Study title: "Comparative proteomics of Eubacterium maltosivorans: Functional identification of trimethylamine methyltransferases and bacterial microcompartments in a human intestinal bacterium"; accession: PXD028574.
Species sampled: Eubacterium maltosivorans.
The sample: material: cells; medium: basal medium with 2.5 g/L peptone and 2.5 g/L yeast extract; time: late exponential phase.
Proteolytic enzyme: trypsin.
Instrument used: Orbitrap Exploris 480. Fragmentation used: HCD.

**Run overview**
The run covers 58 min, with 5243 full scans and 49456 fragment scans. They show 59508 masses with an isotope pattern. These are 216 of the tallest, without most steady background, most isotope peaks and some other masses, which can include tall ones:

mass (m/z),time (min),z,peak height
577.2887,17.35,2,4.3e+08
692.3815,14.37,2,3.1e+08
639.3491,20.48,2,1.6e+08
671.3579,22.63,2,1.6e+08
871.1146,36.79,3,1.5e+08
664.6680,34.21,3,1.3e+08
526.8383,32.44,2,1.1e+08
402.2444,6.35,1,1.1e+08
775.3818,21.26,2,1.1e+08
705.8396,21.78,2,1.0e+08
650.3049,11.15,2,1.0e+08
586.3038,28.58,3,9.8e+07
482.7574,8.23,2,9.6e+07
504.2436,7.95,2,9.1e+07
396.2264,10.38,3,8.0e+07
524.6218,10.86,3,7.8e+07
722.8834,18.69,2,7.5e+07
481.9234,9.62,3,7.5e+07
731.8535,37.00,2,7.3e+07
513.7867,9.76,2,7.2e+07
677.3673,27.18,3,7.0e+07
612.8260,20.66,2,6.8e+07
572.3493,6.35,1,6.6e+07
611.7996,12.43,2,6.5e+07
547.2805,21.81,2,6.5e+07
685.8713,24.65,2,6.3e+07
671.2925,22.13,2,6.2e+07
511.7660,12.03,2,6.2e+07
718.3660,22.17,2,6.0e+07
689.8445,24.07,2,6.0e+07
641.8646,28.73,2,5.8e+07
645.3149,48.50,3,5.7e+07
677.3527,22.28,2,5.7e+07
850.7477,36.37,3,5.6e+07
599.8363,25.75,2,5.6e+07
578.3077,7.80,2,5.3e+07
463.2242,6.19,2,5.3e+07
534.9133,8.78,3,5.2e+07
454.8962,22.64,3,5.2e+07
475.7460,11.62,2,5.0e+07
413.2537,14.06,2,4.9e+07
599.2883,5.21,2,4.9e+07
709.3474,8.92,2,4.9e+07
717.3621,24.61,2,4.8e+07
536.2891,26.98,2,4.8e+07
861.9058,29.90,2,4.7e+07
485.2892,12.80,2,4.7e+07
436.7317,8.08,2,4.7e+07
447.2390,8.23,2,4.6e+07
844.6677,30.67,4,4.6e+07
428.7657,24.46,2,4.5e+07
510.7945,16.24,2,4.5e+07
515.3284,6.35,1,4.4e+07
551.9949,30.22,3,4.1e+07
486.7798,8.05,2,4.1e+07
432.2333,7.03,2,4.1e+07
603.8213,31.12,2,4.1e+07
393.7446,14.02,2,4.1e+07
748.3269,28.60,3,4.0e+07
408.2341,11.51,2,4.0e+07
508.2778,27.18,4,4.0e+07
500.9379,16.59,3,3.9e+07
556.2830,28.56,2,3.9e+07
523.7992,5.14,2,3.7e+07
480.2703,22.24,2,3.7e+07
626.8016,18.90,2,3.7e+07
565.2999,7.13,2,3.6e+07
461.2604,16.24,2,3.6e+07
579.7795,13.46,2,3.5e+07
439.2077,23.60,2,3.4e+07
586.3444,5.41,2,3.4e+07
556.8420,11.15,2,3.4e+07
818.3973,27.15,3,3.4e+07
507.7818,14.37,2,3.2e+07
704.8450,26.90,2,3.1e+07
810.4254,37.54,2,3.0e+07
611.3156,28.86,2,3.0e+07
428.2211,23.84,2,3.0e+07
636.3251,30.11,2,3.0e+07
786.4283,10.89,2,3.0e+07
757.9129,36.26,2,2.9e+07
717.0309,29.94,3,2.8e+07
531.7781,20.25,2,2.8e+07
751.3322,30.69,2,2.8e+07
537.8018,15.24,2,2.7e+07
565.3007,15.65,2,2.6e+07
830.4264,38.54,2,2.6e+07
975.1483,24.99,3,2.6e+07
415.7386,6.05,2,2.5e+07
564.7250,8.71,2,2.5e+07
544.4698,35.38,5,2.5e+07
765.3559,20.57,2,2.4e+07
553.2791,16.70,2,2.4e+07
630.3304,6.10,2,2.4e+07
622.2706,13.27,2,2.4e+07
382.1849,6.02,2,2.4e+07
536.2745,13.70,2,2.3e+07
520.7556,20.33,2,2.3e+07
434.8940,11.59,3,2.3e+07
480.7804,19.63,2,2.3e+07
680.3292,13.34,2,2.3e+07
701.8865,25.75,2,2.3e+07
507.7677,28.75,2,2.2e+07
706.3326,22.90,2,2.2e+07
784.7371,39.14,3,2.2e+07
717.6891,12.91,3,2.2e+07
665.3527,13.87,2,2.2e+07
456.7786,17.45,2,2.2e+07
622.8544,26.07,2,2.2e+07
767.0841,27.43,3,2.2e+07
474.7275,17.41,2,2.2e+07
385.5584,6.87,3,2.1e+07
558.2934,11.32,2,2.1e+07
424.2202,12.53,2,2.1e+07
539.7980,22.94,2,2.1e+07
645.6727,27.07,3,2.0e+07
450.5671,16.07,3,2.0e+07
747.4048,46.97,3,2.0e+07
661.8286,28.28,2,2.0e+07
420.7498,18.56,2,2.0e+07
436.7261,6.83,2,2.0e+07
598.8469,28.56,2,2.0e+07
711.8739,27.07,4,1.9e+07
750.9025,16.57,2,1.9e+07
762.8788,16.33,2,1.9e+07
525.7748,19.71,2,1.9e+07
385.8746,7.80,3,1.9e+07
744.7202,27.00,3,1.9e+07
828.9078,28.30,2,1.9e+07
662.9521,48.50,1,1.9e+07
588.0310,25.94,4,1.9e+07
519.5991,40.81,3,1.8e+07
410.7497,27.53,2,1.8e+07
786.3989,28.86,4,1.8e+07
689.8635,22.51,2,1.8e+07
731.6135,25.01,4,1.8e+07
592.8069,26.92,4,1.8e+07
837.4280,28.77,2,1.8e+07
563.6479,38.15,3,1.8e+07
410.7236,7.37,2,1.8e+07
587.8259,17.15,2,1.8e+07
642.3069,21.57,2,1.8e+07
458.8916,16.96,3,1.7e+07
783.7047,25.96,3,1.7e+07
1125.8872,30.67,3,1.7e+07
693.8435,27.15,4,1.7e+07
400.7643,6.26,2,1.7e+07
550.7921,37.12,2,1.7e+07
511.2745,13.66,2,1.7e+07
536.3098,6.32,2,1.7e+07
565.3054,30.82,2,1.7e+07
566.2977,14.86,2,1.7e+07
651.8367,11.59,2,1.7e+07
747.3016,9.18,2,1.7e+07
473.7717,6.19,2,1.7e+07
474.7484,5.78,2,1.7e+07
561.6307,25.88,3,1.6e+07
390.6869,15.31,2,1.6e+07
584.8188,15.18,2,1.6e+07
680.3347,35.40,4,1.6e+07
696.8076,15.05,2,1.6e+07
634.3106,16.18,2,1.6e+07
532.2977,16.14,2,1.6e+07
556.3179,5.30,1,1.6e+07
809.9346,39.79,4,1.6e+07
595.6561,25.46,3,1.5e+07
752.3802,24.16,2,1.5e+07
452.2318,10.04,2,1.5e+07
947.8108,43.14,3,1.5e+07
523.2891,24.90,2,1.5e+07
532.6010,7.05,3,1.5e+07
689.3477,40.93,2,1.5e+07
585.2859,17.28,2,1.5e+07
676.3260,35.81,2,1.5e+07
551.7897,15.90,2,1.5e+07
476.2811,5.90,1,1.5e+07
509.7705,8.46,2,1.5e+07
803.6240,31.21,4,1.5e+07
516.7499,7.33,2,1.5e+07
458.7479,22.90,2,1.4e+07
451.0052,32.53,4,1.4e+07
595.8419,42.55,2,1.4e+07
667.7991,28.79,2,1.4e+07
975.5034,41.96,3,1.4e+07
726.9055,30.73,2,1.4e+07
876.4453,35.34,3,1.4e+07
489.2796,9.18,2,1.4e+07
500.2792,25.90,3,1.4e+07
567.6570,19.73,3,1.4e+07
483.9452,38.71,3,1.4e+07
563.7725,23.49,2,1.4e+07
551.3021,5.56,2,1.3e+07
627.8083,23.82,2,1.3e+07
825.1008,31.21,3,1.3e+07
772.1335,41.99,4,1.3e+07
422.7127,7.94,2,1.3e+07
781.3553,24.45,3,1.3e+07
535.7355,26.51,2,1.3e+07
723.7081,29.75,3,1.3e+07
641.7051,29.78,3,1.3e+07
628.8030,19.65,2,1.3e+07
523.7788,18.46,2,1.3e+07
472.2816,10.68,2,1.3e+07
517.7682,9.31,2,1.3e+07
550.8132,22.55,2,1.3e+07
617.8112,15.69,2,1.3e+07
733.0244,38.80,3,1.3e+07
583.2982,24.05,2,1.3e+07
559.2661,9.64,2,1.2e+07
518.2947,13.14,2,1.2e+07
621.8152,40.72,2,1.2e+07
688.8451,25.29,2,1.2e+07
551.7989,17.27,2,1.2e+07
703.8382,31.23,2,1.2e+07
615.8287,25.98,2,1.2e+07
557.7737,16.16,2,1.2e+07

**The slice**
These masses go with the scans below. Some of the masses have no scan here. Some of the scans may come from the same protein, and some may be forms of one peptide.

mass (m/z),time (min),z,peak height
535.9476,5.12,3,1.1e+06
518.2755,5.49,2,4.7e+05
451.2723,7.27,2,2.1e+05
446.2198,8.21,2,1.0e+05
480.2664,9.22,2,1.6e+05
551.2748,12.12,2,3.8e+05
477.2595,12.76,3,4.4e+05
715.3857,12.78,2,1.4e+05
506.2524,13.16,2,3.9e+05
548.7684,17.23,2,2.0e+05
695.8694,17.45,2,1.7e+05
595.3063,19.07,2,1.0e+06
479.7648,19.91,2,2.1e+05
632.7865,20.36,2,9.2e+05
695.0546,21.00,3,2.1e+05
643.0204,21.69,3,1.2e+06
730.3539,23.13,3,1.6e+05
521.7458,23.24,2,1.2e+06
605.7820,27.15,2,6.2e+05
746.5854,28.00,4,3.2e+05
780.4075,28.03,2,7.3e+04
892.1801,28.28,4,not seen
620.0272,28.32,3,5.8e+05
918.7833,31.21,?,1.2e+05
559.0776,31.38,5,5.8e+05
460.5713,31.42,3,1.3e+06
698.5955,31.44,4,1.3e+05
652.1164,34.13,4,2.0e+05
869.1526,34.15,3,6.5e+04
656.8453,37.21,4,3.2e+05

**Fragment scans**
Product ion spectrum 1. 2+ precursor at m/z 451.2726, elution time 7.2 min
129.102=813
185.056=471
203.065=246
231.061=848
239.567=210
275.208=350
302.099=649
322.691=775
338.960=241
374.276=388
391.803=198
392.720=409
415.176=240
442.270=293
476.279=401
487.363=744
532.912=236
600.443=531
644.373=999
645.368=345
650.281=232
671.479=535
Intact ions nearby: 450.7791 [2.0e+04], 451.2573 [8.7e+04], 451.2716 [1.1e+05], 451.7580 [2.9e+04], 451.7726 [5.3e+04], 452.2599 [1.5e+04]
Peaks accounted for:
y1-H2O 129.102
a2 203.065
b2 231.061
y2 275.208
b3 302.099
y3 374.276
p-H2O++ 442.270
y4 487.363
y5 600.443
y6 671.479
Peptide matches:
#1 DDAIIVKK (near certain)

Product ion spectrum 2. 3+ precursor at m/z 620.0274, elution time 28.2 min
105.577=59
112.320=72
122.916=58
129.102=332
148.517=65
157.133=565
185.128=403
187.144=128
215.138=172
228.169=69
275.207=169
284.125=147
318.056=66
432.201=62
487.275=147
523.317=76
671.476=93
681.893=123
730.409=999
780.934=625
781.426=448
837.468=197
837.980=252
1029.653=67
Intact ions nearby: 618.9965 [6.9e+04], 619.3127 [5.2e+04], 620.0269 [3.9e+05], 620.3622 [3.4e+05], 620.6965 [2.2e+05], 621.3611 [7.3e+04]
Peaks accounted for:
y1-H2O 129.102
a2 157.133
b2 185.128
internal IT-CO 187.144
internal IT 215.138
internal VK 228.169
y2 275.207
internal PAD 284.125
y6 671.476
y13++ 730.409
y14++ 780.934
y15++ 837.468
Peptide matches:
#1 ALITPADFKDDAIIVKK (very likely)

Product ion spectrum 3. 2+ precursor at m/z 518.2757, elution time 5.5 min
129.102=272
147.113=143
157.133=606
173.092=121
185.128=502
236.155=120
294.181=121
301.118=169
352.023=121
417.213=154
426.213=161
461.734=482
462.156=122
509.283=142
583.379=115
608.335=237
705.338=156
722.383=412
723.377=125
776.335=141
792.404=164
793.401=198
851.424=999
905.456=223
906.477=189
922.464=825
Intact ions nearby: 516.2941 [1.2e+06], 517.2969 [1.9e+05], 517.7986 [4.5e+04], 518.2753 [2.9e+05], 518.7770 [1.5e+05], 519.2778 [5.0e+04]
Peaks accounted for:
y1-H2O 129.102
y1 147.113
a2 157.133
b2 185.128
y2 294.181
y7-H2O++ 417.213
y7++ 426.213
y8++ 461.734
y5 608.335
y6 722.383
y7 851.424
y8 922.464
Peptide matches:
#1 IAENGEKFK (near certain)

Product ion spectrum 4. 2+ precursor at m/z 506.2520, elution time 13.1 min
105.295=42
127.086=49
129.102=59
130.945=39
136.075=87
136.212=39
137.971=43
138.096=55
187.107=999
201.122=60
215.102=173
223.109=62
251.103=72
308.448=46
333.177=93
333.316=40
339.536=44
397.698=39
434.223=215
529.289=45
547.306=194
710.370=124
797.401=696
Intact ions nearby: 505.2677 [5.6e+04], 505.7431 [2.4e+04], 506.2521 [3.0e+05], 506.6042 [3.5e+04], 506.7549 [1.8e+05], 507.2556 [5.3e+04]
Peaks accounted for:
y1-H2O 129.102
immonium Y 136.075
a2 187.107
b2 215.102
internal SY-CO 223.109
internal SY 251.103
y3 333.177
y4 434.223
y5 547.306
y6 710.370
y7 797.401
Peptide matches:
#1 DVSYITGEK (near certain)

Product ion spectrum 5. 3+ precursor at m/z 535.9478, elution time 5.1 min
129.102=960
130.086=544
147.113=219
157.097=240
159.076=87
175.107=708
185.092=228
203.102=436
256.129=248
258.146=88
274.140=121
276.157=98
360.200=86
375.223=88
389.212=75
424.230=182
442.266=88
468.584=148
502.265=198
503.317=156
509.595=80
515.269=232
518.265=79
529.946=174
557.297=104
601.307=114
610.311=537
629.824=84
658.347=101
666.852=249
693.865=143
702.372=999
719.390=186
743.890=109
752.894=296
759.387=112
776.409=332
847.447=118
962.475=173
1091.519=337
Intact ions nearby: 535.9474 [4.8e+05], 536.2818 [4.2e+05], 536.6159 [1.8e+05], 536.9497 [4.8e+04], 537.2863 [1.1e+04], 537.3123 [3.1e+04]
Peaks accounted for:
y1-H2O 129.102
y1-NH3 130.086
y1 147.113
a2 175.107
b2-H2O 185.092
b2 203.102
b3-H2O 256.129
y2-H2O 258.146
b3 274.140
y2 276.157
y6++ 360.200
y3 375.223
y8++ 424.230
internal ALKE 442.266
y13+++ 468.584
y14+++ 502.265
y4 503.317
p-H2O+++ 529.946
y11-H2O++ 601.307
y11++ 610.311
y12-NH3++ 658.347
y12++ 666.852
y13-NH3++ 693.865
y13++ 702.372
y6 719.390
y14-H2O++ 743.890
y14++ 752.894
b7 759.387
y7 776.409
y8 847.447
y9 962.475
y10 1091.519
Peptide matches:
#1 TTALKEDAGSEKVEK (near certain)

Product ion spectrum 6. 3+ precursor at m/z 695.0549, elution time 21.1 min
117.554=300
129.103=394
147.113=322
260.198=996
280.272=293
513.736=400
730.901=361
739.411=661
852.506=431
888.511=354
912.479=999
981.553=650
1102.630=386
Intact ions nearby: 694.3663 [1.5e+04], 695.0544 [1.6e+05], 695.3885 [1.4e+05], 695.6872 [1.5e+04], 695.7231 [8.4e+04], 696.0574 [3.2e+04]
Peaks accounted for:
y1-H2O 129.103
y1 147.113
y2 260.198
b7 739.411
b8 852.506
y8 888.511
b17++ 912.479
b9 981.553
y10 1102.630
Peptide matches:
#1 RLVQQGGIEVDGNKITDIK (very likely)

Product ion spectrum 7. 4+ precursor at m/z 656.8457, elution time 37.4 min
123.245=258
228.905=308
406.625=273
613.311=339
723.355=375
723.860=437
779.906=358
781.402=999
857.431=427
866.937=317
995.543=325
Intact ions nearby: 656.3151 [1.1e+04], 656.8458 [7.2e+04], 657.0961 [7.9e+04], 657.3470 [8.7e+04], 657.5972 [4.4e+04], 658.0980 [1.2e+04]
Peaks accounted for:
b12++ 613.311
b14++ 723.355
b14++ M+1 723.860
b15++ 779.906
y7 781.402
b17-NH3++ 857.431
y9 995.543
Peptide matches:
#1 GRDAEAKLPDTAYGLATIYAITGEK (toss-up)

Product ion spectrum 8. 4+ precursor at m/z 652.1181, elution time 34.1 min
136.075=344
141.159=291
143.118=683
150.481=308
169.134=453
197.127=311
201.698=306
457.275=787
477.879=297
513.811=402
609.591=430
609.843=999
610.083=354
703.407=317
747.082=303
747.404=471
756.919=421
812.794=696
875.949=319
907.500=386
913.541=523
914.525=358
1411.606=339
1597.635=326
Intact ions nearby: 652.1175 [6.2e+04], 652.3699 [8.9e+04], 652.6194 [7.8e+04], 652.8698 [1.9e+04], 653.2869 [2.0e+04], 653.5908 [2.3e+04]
Peaks accounted for:
a2 143.118
y8++ 457.275
y9++ 513.811
y22++++ 609.591
y22++++ M+1 609.843
y6 703.407
y20+++ 747.082
y13++ 756.919
y8 913.541
Peptide matches:
#1 GLPVEGLKAEVIEEDIPIKESALR (toss-up)

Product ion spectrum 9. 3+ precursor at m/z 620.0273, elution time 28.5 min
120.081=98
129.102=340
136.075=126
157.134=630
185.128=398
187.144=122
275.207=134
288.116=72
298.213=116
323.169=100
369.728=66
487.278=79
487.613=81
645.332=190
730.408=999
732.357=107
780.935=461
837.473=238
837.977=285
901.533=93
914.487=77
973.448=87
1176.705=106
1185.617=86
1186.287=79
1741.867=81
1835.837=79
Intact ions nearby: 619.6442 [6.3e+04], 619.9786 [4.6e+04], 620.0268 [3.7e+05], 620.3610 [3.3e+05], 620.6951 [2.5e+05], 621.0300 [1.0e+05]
Same precursor as scan 2 and at about the same time. The peaks in common include that scan's b2, y2, y13++, y14++ and y15++.
Peaks accounted for:
immonium F 120.081
y1-H2O 129.102
a2 157.134
b2 185.128
y2 275.207
b3 298.213
y13++ 730.408
y14++ 780.935
y15++ 837.473
y15++ M+1 837.977
y8 901.533
y10 1176.705
Peptide matches:
#1 ALITPADFKDDAIIVKK (very likely)

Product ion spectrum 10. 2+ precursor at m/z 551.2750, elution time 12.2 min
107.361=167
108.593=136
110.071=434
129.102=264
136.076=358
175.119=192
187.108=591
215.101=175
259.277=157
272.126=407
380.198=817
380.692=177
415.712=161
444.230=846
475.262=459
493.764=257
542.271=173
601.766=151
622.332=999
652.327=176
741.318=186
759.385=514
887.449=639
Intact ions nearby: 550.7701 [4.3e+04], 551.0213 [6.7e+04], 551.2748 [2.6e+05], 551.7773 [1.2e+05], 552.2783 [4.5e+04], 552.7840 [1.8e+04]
Peaks accounted for:
immonium H 110.071
y1 175.119
a2 187.108
b2 215.101
b3 272.126
y6++ 380.198
y7++ 415.712
y8++ 444.230
y4 475.262
y9++ 493.764
p-H2O++ 542.271
y5 622.332
y6 759.385
y8 887.449
Peptide matches:
#1 DVGAHFSVNR (near certain)

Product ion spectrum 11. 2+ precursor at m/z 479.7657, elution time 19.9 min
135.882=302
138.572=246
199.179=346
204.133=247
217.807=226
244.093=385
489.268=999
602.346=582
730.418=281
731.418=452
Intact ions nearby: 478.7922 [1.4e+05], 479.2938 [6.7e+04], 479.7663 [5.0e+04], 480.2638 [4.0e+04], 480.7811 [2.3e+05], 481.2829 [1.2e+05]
Peaks accounted for:
y2 204.133
b2 244.093
y5 489.268
y6 602.346
Peptide matches:
#1 ENLLGEVGK (near certain)

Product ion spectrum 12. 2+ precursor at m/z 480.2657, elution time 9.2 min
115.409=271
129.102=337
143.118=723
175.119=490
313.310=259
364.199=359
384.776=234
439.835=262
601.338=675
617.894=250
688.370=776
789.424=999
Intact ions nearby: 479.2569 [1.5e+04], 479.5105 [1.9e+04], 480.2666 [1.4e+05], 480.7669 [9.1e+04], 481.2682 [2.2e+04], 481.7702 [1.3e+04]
Peaks accounted for:
a2 143.118
y1 175.119
y5 601.338
y6 688.370
y7 789.424
Peptide matches:
#1 GLTSGQLQR (near certain)

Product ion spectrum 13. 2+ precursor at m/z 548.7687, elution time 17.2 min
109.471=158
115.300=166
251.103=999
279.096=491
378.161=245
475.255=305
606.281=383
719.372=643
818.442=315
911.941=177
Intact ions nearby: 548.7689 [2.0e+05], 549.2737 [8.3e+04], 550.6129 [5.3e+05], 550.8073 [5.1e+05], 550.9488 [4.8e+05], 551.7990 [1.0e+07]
Peaks accounted for:
a2 251.103
b2 279.096
b3 378.161
y4 475.255
y5 606.281
y6 719.372
y7 818.442
Peptide matches:
#1 DYVIMAQEK (near certain)

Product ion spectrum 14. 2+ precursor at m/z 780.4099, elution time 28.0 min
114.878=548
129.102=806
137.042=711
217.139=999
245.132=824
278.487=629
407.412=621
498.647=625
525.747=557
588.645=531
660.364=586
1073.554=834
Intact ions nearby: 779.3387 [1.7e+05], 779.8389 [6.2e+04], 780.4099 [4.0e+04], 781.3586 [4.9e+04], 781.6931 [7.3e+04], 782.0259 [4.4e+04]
Peaks accounted for:
a2 217.139
b2 245.132
y6 660.364
y10 1073.554
Peptide matches:
#1 MIIENADIIGVSER (toss-up)

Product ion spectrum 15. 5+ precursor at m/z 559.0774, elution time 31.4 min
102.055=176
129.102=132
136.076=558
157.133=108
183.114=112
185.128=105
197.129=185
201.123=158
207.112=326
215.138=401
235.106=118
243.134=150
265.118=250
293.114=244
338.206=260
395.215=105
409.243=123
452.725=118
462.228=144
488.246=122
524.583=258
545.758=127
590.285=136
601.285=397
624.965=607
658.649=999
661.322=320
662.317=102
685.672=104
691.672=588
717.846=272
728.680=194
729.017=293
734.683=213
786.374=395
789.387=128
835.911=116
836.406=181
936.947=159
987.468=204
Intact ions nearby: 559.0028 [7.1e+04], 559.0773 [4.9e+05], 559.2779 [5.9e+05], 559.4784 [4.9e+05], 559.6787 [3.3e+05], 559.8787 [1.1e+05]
Peaks accounted for:
a1 102.055
immonium Y 136.076
internal LA-CO 157.133
internal VT-H2O 183.114
internal LA 185.128
internal VT 201.123
internal AY-CO 207.112
a2 215.138
internal AY 235.106
b2 243.134
internal YE-CO 265.118
internal YE 293.114
b3-H2O 338.206
y7++ 395.215
b4-H2O 409.243
y8++ 452.725
y4 462.228
y9++ 488.246
y14+++ 524.583
y10++ 545.758
y5 590.285
y16+++ 601.285
y17+++ 624.965
y18+++ 658.649
y6 661.322
y19+++ 691.672
y13++ 717.846
b20+++ 734.683
y14++ 786.374
y15++ 835.911
y15++ M+1 836.406
y17++ 936.947
y18++ 987.468
Peptide matches:
#1 EILAYEVTAMVHSKEDADKAQEASR (near certain)

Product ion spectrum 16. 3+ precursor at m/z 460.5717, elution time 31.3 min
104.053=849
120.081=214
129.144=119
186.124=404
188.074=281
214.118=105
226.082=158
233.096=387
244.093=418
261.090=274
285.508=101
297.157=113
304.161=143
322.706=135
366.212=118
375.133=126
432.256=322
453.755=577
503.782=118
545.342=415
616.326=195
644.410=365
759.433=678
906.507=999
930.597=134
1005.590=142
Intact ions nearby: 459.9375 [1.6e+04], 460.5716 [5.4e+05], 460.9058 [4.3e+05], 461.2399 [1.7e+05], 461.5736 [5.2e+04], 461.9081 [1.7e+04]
Peaks accounted for:
immonium M 104.053
immonium F 120.081
internal NV-CO 186.124
internal NV 214.118
internal EN-H2O 226.082
a2 233.096
internal EN 244.093
b2 261.090
y2 304.161
y5++ 322.706
b3 375.133
y3 432.256
y7++ 453.755
y4 545.342
y10-NH3++ 616.326
y5 644.410
y6 759.433
y7 906.507
Peptide matches:
#1 MENVFDVLKER (near certain)

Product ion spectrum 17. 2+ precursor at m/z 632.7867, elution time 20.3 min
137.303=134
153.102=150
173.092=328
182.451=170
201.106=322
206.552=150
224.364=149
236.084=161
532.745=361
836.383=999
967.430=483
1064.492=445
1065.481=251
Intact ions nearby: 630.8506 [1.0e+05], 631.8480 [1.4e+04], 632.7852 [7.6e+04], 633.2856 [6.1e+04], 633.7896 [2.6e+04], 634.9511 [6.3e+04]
Peaks accounted for:
a2 173.092
y8++ 532.745
y6 836.383
y7 967.430
y8 1064.492
Peptide matches:
#1 AEPMTYAYYR (very likely)

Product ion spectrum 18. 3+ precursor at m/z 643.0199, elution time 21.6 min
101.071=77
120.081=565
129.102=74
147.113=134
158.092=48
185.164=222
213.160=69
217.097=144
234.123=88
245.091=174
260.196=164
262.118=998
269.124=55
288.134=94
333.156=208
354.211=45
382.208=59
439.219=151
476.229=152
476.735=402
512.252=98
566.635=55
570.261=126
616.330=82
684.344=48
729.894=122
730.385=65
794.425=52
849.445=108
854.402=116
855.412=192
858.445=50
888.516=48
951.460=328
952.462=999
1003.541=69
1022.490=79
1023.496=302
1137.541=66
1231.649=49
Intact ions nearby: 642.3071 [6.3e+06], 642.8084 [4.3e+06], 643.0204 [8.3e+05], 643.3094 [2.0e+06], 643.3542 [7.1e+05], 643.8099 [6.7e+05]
Relative to scan 6, the neutral mass is about 156.11 Da lighter. The peaks in common include that scan's y1, y2 and y8.
Peaks accounted for:
immonium Q 101.071
y1-H2O 129.102
y1 147.113
a2 185.164
b2 213.160
y2 260.196
y11++ 616.330
y14++ 729.894
y16-NH3++ 849.445
y8 888.516
y9 1003.541
y11 1231.649
Peptide matches:
#1 LVQQGGIEVDGNKITDIK (very likely)
Probable co-eluting peptide: FNAPGNIMYEK/2 at m/z 642.31, with b2 262.118, b3 333.156, y3 439.219, y4 570.261, y7 854.402, y8 951.460, y9 1022.490

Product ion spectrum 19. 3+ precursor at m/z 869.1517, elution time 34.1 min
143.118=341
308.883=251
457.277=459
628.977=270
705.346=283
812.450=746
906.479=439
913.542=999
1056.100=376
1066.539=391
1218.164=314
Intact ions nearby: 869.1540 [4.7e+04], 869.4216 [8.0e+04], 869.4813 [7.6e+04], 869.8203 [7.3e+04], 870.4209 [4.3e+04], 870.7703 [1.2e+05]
Peaks accounted for:
a2 143.118
y8++ 457.277
y22+++ 812.450
y16++ 906.479
y8 913.542
y22++ 1218.164
Peptide matches:
#1 GLPVEGLKAEVIEEDIPIKESALR (toss-up)

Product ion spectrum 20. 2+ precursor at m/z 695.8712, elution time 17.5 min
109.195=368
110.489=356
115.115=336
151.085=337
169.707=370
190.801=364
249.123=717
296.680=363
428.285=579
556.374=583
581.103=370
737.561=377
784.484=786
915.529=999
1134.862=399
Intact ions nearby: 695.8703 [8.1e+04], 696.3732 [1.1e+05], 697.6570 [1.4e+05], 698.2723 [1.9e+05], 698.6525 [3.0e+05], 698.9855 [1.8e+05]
Peaks accounted for:
a2 249.123
y4 428.285
y5 556.374
y7 784.484
y8 915.529
Peptide matches:
#1 EFAQMEVKPIAK (very likely)

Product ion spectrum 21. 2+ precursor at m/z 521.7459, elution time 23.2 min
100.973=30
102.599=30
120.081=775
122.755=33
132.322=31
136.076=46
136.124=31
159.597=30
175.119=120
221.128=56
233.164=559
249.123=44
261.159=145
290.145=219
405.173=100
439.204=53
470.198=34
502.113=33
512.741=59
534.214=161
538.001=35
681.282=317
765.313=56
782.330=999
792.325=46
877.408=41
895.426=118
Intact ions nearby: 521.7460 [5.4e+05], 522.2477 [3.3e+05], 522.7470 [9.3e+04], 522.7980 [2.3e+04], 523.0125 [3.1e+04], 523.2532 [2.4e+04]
Peaks accounted for:
immonium F 120.081
y1 175.119
internal TF-CO 221.128
a2 233.164
internal TF 249.123
b2 261.159
y2 290.145
y3 405.173
y7-H2O++ 439.204
p-H2O++ 512.741
y4 534.214
y5 681.282
y6 782.330
y7-H2O 877.408
Peptide matches:
#1 FLTFEDDR (near certain)

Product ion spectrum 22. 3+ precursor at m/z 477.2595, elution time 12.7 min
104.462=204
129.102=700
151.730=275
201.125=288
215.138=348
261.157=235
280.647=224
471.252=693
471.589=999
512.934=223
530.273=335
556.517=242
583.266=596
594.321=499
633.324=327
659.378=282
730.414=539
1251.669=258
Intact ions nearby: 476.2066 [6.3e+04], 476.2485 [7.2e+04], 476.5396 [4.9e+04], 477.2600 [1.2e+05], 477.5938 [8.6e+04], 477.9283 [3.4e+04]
Peaks accounted for:
y1-H2O 129.102
a2 215.138
y2 261.157
p-H2O+++ 471.252
p-NH3+++ 471.589
y9++ 530.273
b5-H2O 583.266
y10++ 594.321
b11-H2O++ 633.324
y5 659.378
y6 730.414
Peptide matches:
#1 ELKDDVAERLNK (very likely)

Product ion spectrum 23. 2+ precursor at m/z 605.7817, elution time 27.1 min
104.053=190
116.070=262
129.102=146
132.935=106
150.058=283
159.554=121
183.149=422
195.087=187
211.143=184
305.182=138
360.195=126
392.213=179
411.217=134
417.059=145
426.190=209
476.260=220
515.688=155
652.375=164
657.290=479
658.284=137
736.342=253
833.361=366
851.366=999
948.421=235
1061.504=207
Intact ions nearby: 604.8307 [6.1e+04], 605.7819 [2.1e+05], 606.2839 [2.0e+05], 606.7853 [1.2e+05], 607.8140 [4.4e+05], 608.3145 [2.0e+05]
Peaks accounted for:
immonium M 104.053
y1 150.058
internal PI-CO 183.149
b2 195.087
internal PI 211.143
y3 360.195
b8++ 426.190
b5 476.260
internal PALEMD 657.290
b7 736.342
b8-H2O 833.361
b8 851.366
b9 948.421
b10 1061.504
Peptide matches:
#1 GHPALEMDPIM (near certain)

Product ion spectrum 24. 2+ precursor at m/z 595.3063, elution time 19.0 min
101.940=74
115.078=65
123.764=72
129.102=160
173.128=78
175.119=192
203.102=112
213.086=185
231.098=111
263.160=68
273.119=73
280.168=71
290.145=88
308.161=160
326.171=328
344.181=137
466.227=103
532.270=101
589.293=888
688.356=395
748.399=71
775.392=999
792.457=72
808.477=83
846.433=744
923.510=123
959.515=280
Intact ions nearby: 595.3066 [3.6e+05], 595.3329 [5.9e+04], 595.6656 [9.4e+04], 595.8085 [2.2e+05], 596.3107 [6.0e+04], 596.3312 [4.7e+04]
Peaks accounted for:
y1 175.119
a2 203.102
b2-H2O 213.086
b2 231.098
y2-NH3 273.119
y2 290.145
b3-H2O 326.171
b3 344.181
y4 532.270
y5 589.293
y6 688.356
y7 775.392
y8 846.433
y9 959.515
Peptide matches:
#1 ETLASVGLEDR (near certain)

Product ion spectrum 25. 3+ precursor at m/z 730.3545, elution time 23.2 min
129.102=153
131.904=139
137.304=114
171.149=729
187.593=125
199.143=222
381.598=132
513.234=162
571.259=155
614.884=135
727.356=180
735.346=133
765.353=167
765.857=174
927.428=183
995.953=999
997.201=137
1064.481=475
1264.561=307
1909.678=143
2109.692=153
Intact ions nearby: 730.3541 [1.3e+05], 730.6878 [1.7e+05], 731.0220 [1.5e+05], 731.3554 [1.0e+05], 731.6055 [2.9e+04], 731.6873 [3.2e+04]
Peaks accounted for:
a2 171.149
b2 199.143
y5 735.346
y12++ 765.353
y12++ M+1 765.857
y17++ 995.953
y8 1064.481
y10 1264.561
Peptide matches:
#1 VVGGEAFHKAEPMTYAYYR (very likely)

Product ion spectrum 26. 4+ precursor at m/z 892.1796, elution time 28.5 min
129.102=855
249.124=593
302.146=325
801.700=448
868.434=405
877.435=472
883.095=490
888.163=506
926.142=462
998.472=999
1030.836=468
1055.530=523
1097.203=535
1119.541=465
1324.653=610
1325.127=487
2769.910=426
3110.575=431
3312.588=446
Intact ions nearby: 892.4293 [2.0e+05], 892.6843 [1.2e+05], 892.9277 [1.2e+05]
Peaks accounted for: none
Peptide matches: no peptide assigned

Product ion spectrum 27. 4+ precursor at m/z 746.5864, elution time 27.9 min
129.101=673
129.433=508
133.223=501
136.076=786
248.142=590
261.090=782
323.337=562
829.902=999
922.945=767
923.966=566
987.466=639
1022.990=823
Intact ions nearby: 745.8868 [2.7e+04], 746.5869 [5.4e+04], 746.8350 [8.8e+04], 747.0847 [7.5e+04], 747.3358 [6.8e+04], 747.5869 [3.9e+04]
Peaks accounted for:
y1-H2O 129.101
immonium Y 136.076
b2 261.090
y14++ 829.902
y15++ 922.945
y16++ 987.466
y17++ 1022.990
Peptide matches:
#1 MEYENSGQAEWYVAHTYSGYENKVK (toss-up)

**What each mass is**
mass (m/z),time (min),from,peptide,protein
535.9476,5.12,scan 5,TTALKEDAGSEKVEK,Ricin B lectin domain-containing protein (A0A2A5TA90)
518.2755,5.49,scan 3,IAENGEKFK,tyrS
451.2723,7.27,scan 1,DDAIIVKK,tyrS
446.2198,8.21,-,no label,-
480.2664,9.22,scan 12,GLTSGQLQR,Exopolyphosphatase (A0A4P9CC88)
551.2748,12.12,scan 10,DVGAHFSVNR,tyrS
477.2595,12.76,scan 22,ELKDDVAERLNK,cdhC
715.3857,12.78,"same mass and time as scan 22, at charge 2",ELKDDVAERLNK,cdhC
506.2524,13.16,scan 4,DVSYITGEK,Flavin reductase (A0A4P9C682)
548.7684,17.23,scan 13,DYVIMAQEK,Ricin B lectin domain-containing protein (A0A2A5TA90)
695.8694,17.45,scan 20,EFAQMEVKPIAK,Electron transfer flavoprotein alpha/beta-subunit N-terminal domain-containing protein (A0A4P9C9C7)
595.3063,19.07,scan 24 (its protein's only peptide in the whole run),ETLASVGLEDR,ABC transporter ATP-binding protein (A0A4V1GLL2) (rests on one peptide)
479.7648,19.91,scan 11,ENLLGEVGK,Electron transfer flavoprotein alpha/beta-subunit N-terminal domain-containing protein (A0A4P9C9C7)
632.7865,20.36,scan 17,AEPMTYAYYR,Flavin reductase (A0A4P9C682)
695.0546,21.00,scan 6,RLVQQGGIEVDGNKITDIK,tyrS
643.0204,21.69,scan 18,LVQQGGIEVDGNKITDIK,tyrS
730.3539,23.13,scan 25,VVGGEAFHKAEPMTYAYYR,Flavin reductase (A0A4P9C682)
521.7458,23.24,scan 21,FLTFEDDR,tyrS
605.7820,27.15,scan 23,GHPALEMDPIM,cdhC
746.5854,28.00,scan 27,MEYENSGQAEWYVAHTYSGYENKVK (uncertain),"nusG, if the peptide is right"
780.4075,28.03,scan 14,MIIENADIIGVSER (uncertain),"Exopolyphosphatase (A0A4P9CC88), if the peptide is right"
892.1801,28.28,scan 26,no label,-
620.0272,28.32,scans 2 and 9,ALITPADFKDDAIIVKK,tyrS
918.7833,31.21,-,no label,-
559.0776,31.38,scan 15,EILAYEVTAMVHSKEDADKAQEASR,tyrS
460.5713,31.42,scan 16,MENVFDVLKER,tyrS
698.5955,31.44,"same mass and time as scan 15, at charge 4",EILAYEVTAMVHSKEDADKAQEASR,tyrS
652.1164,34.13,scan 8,GLPVEGLKAEVIEEDIPIKESALR (uncertain),"Electron transfer flavoprotein alpha/beta-subunit N-terminal domain-containing protein (A0A4P9C9C7), if the peptide is right"
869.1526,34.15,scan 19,GLPVEGLKAEVIEEDIPIKESALR (uncertain),"Electron transfer flavoprotein alpha/beta-subunit N-terminal domain-containing protein (A0A4P9C9C7), if the peptide is right"
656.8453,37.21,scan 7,GRDAEAKLPDTAYGLATIYAITGEK (uncertain),"cdhC, if the peptide is right"

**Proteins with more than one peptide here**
- Scans 1, 2, 3, 6, 9, 10, 15, 16, 18 and 21: 9 peptides of Tyrosine--tRNA ligase (tyrS, A0A4P9C8D3). These scans cover residues 1-11, 95-103, 109-116, 137-146, 292-316 and 362-397 of its 408 residues.
- Scans 4, 17 and 25: 3 peptides of Flavin reductase (CPZ25_006010, A0A4P9C682). These scans cover residues 183-191 and 224-242 of its 245 residues.
- Scans 5 and 13: 2 peptides of Ricin B lectin domain-containing protein (CPZ25_004595, A0A2A5TA90). These scans cover residues 18-26 and 198-212 of its 270 residues.
- Scans 11 and 20: 2 peptides of Electron transfer flavoprotein alpha/beta-subunit N-terminal domain-containing protein (CPZ25_012180, A0A4P9C9C7). These scans cover residues 417-428 and 621-629 of its 779 residues. Scans 8 and 19 may belong here too.
- Scans 22 and 23: 2 peptides of CO-methylating acetyl-CoA synthase (cdhC, A0A4P9CC37). These scans cover residues 659-670 and 705-715 of its 715 residues. Scan 7 may belong here too.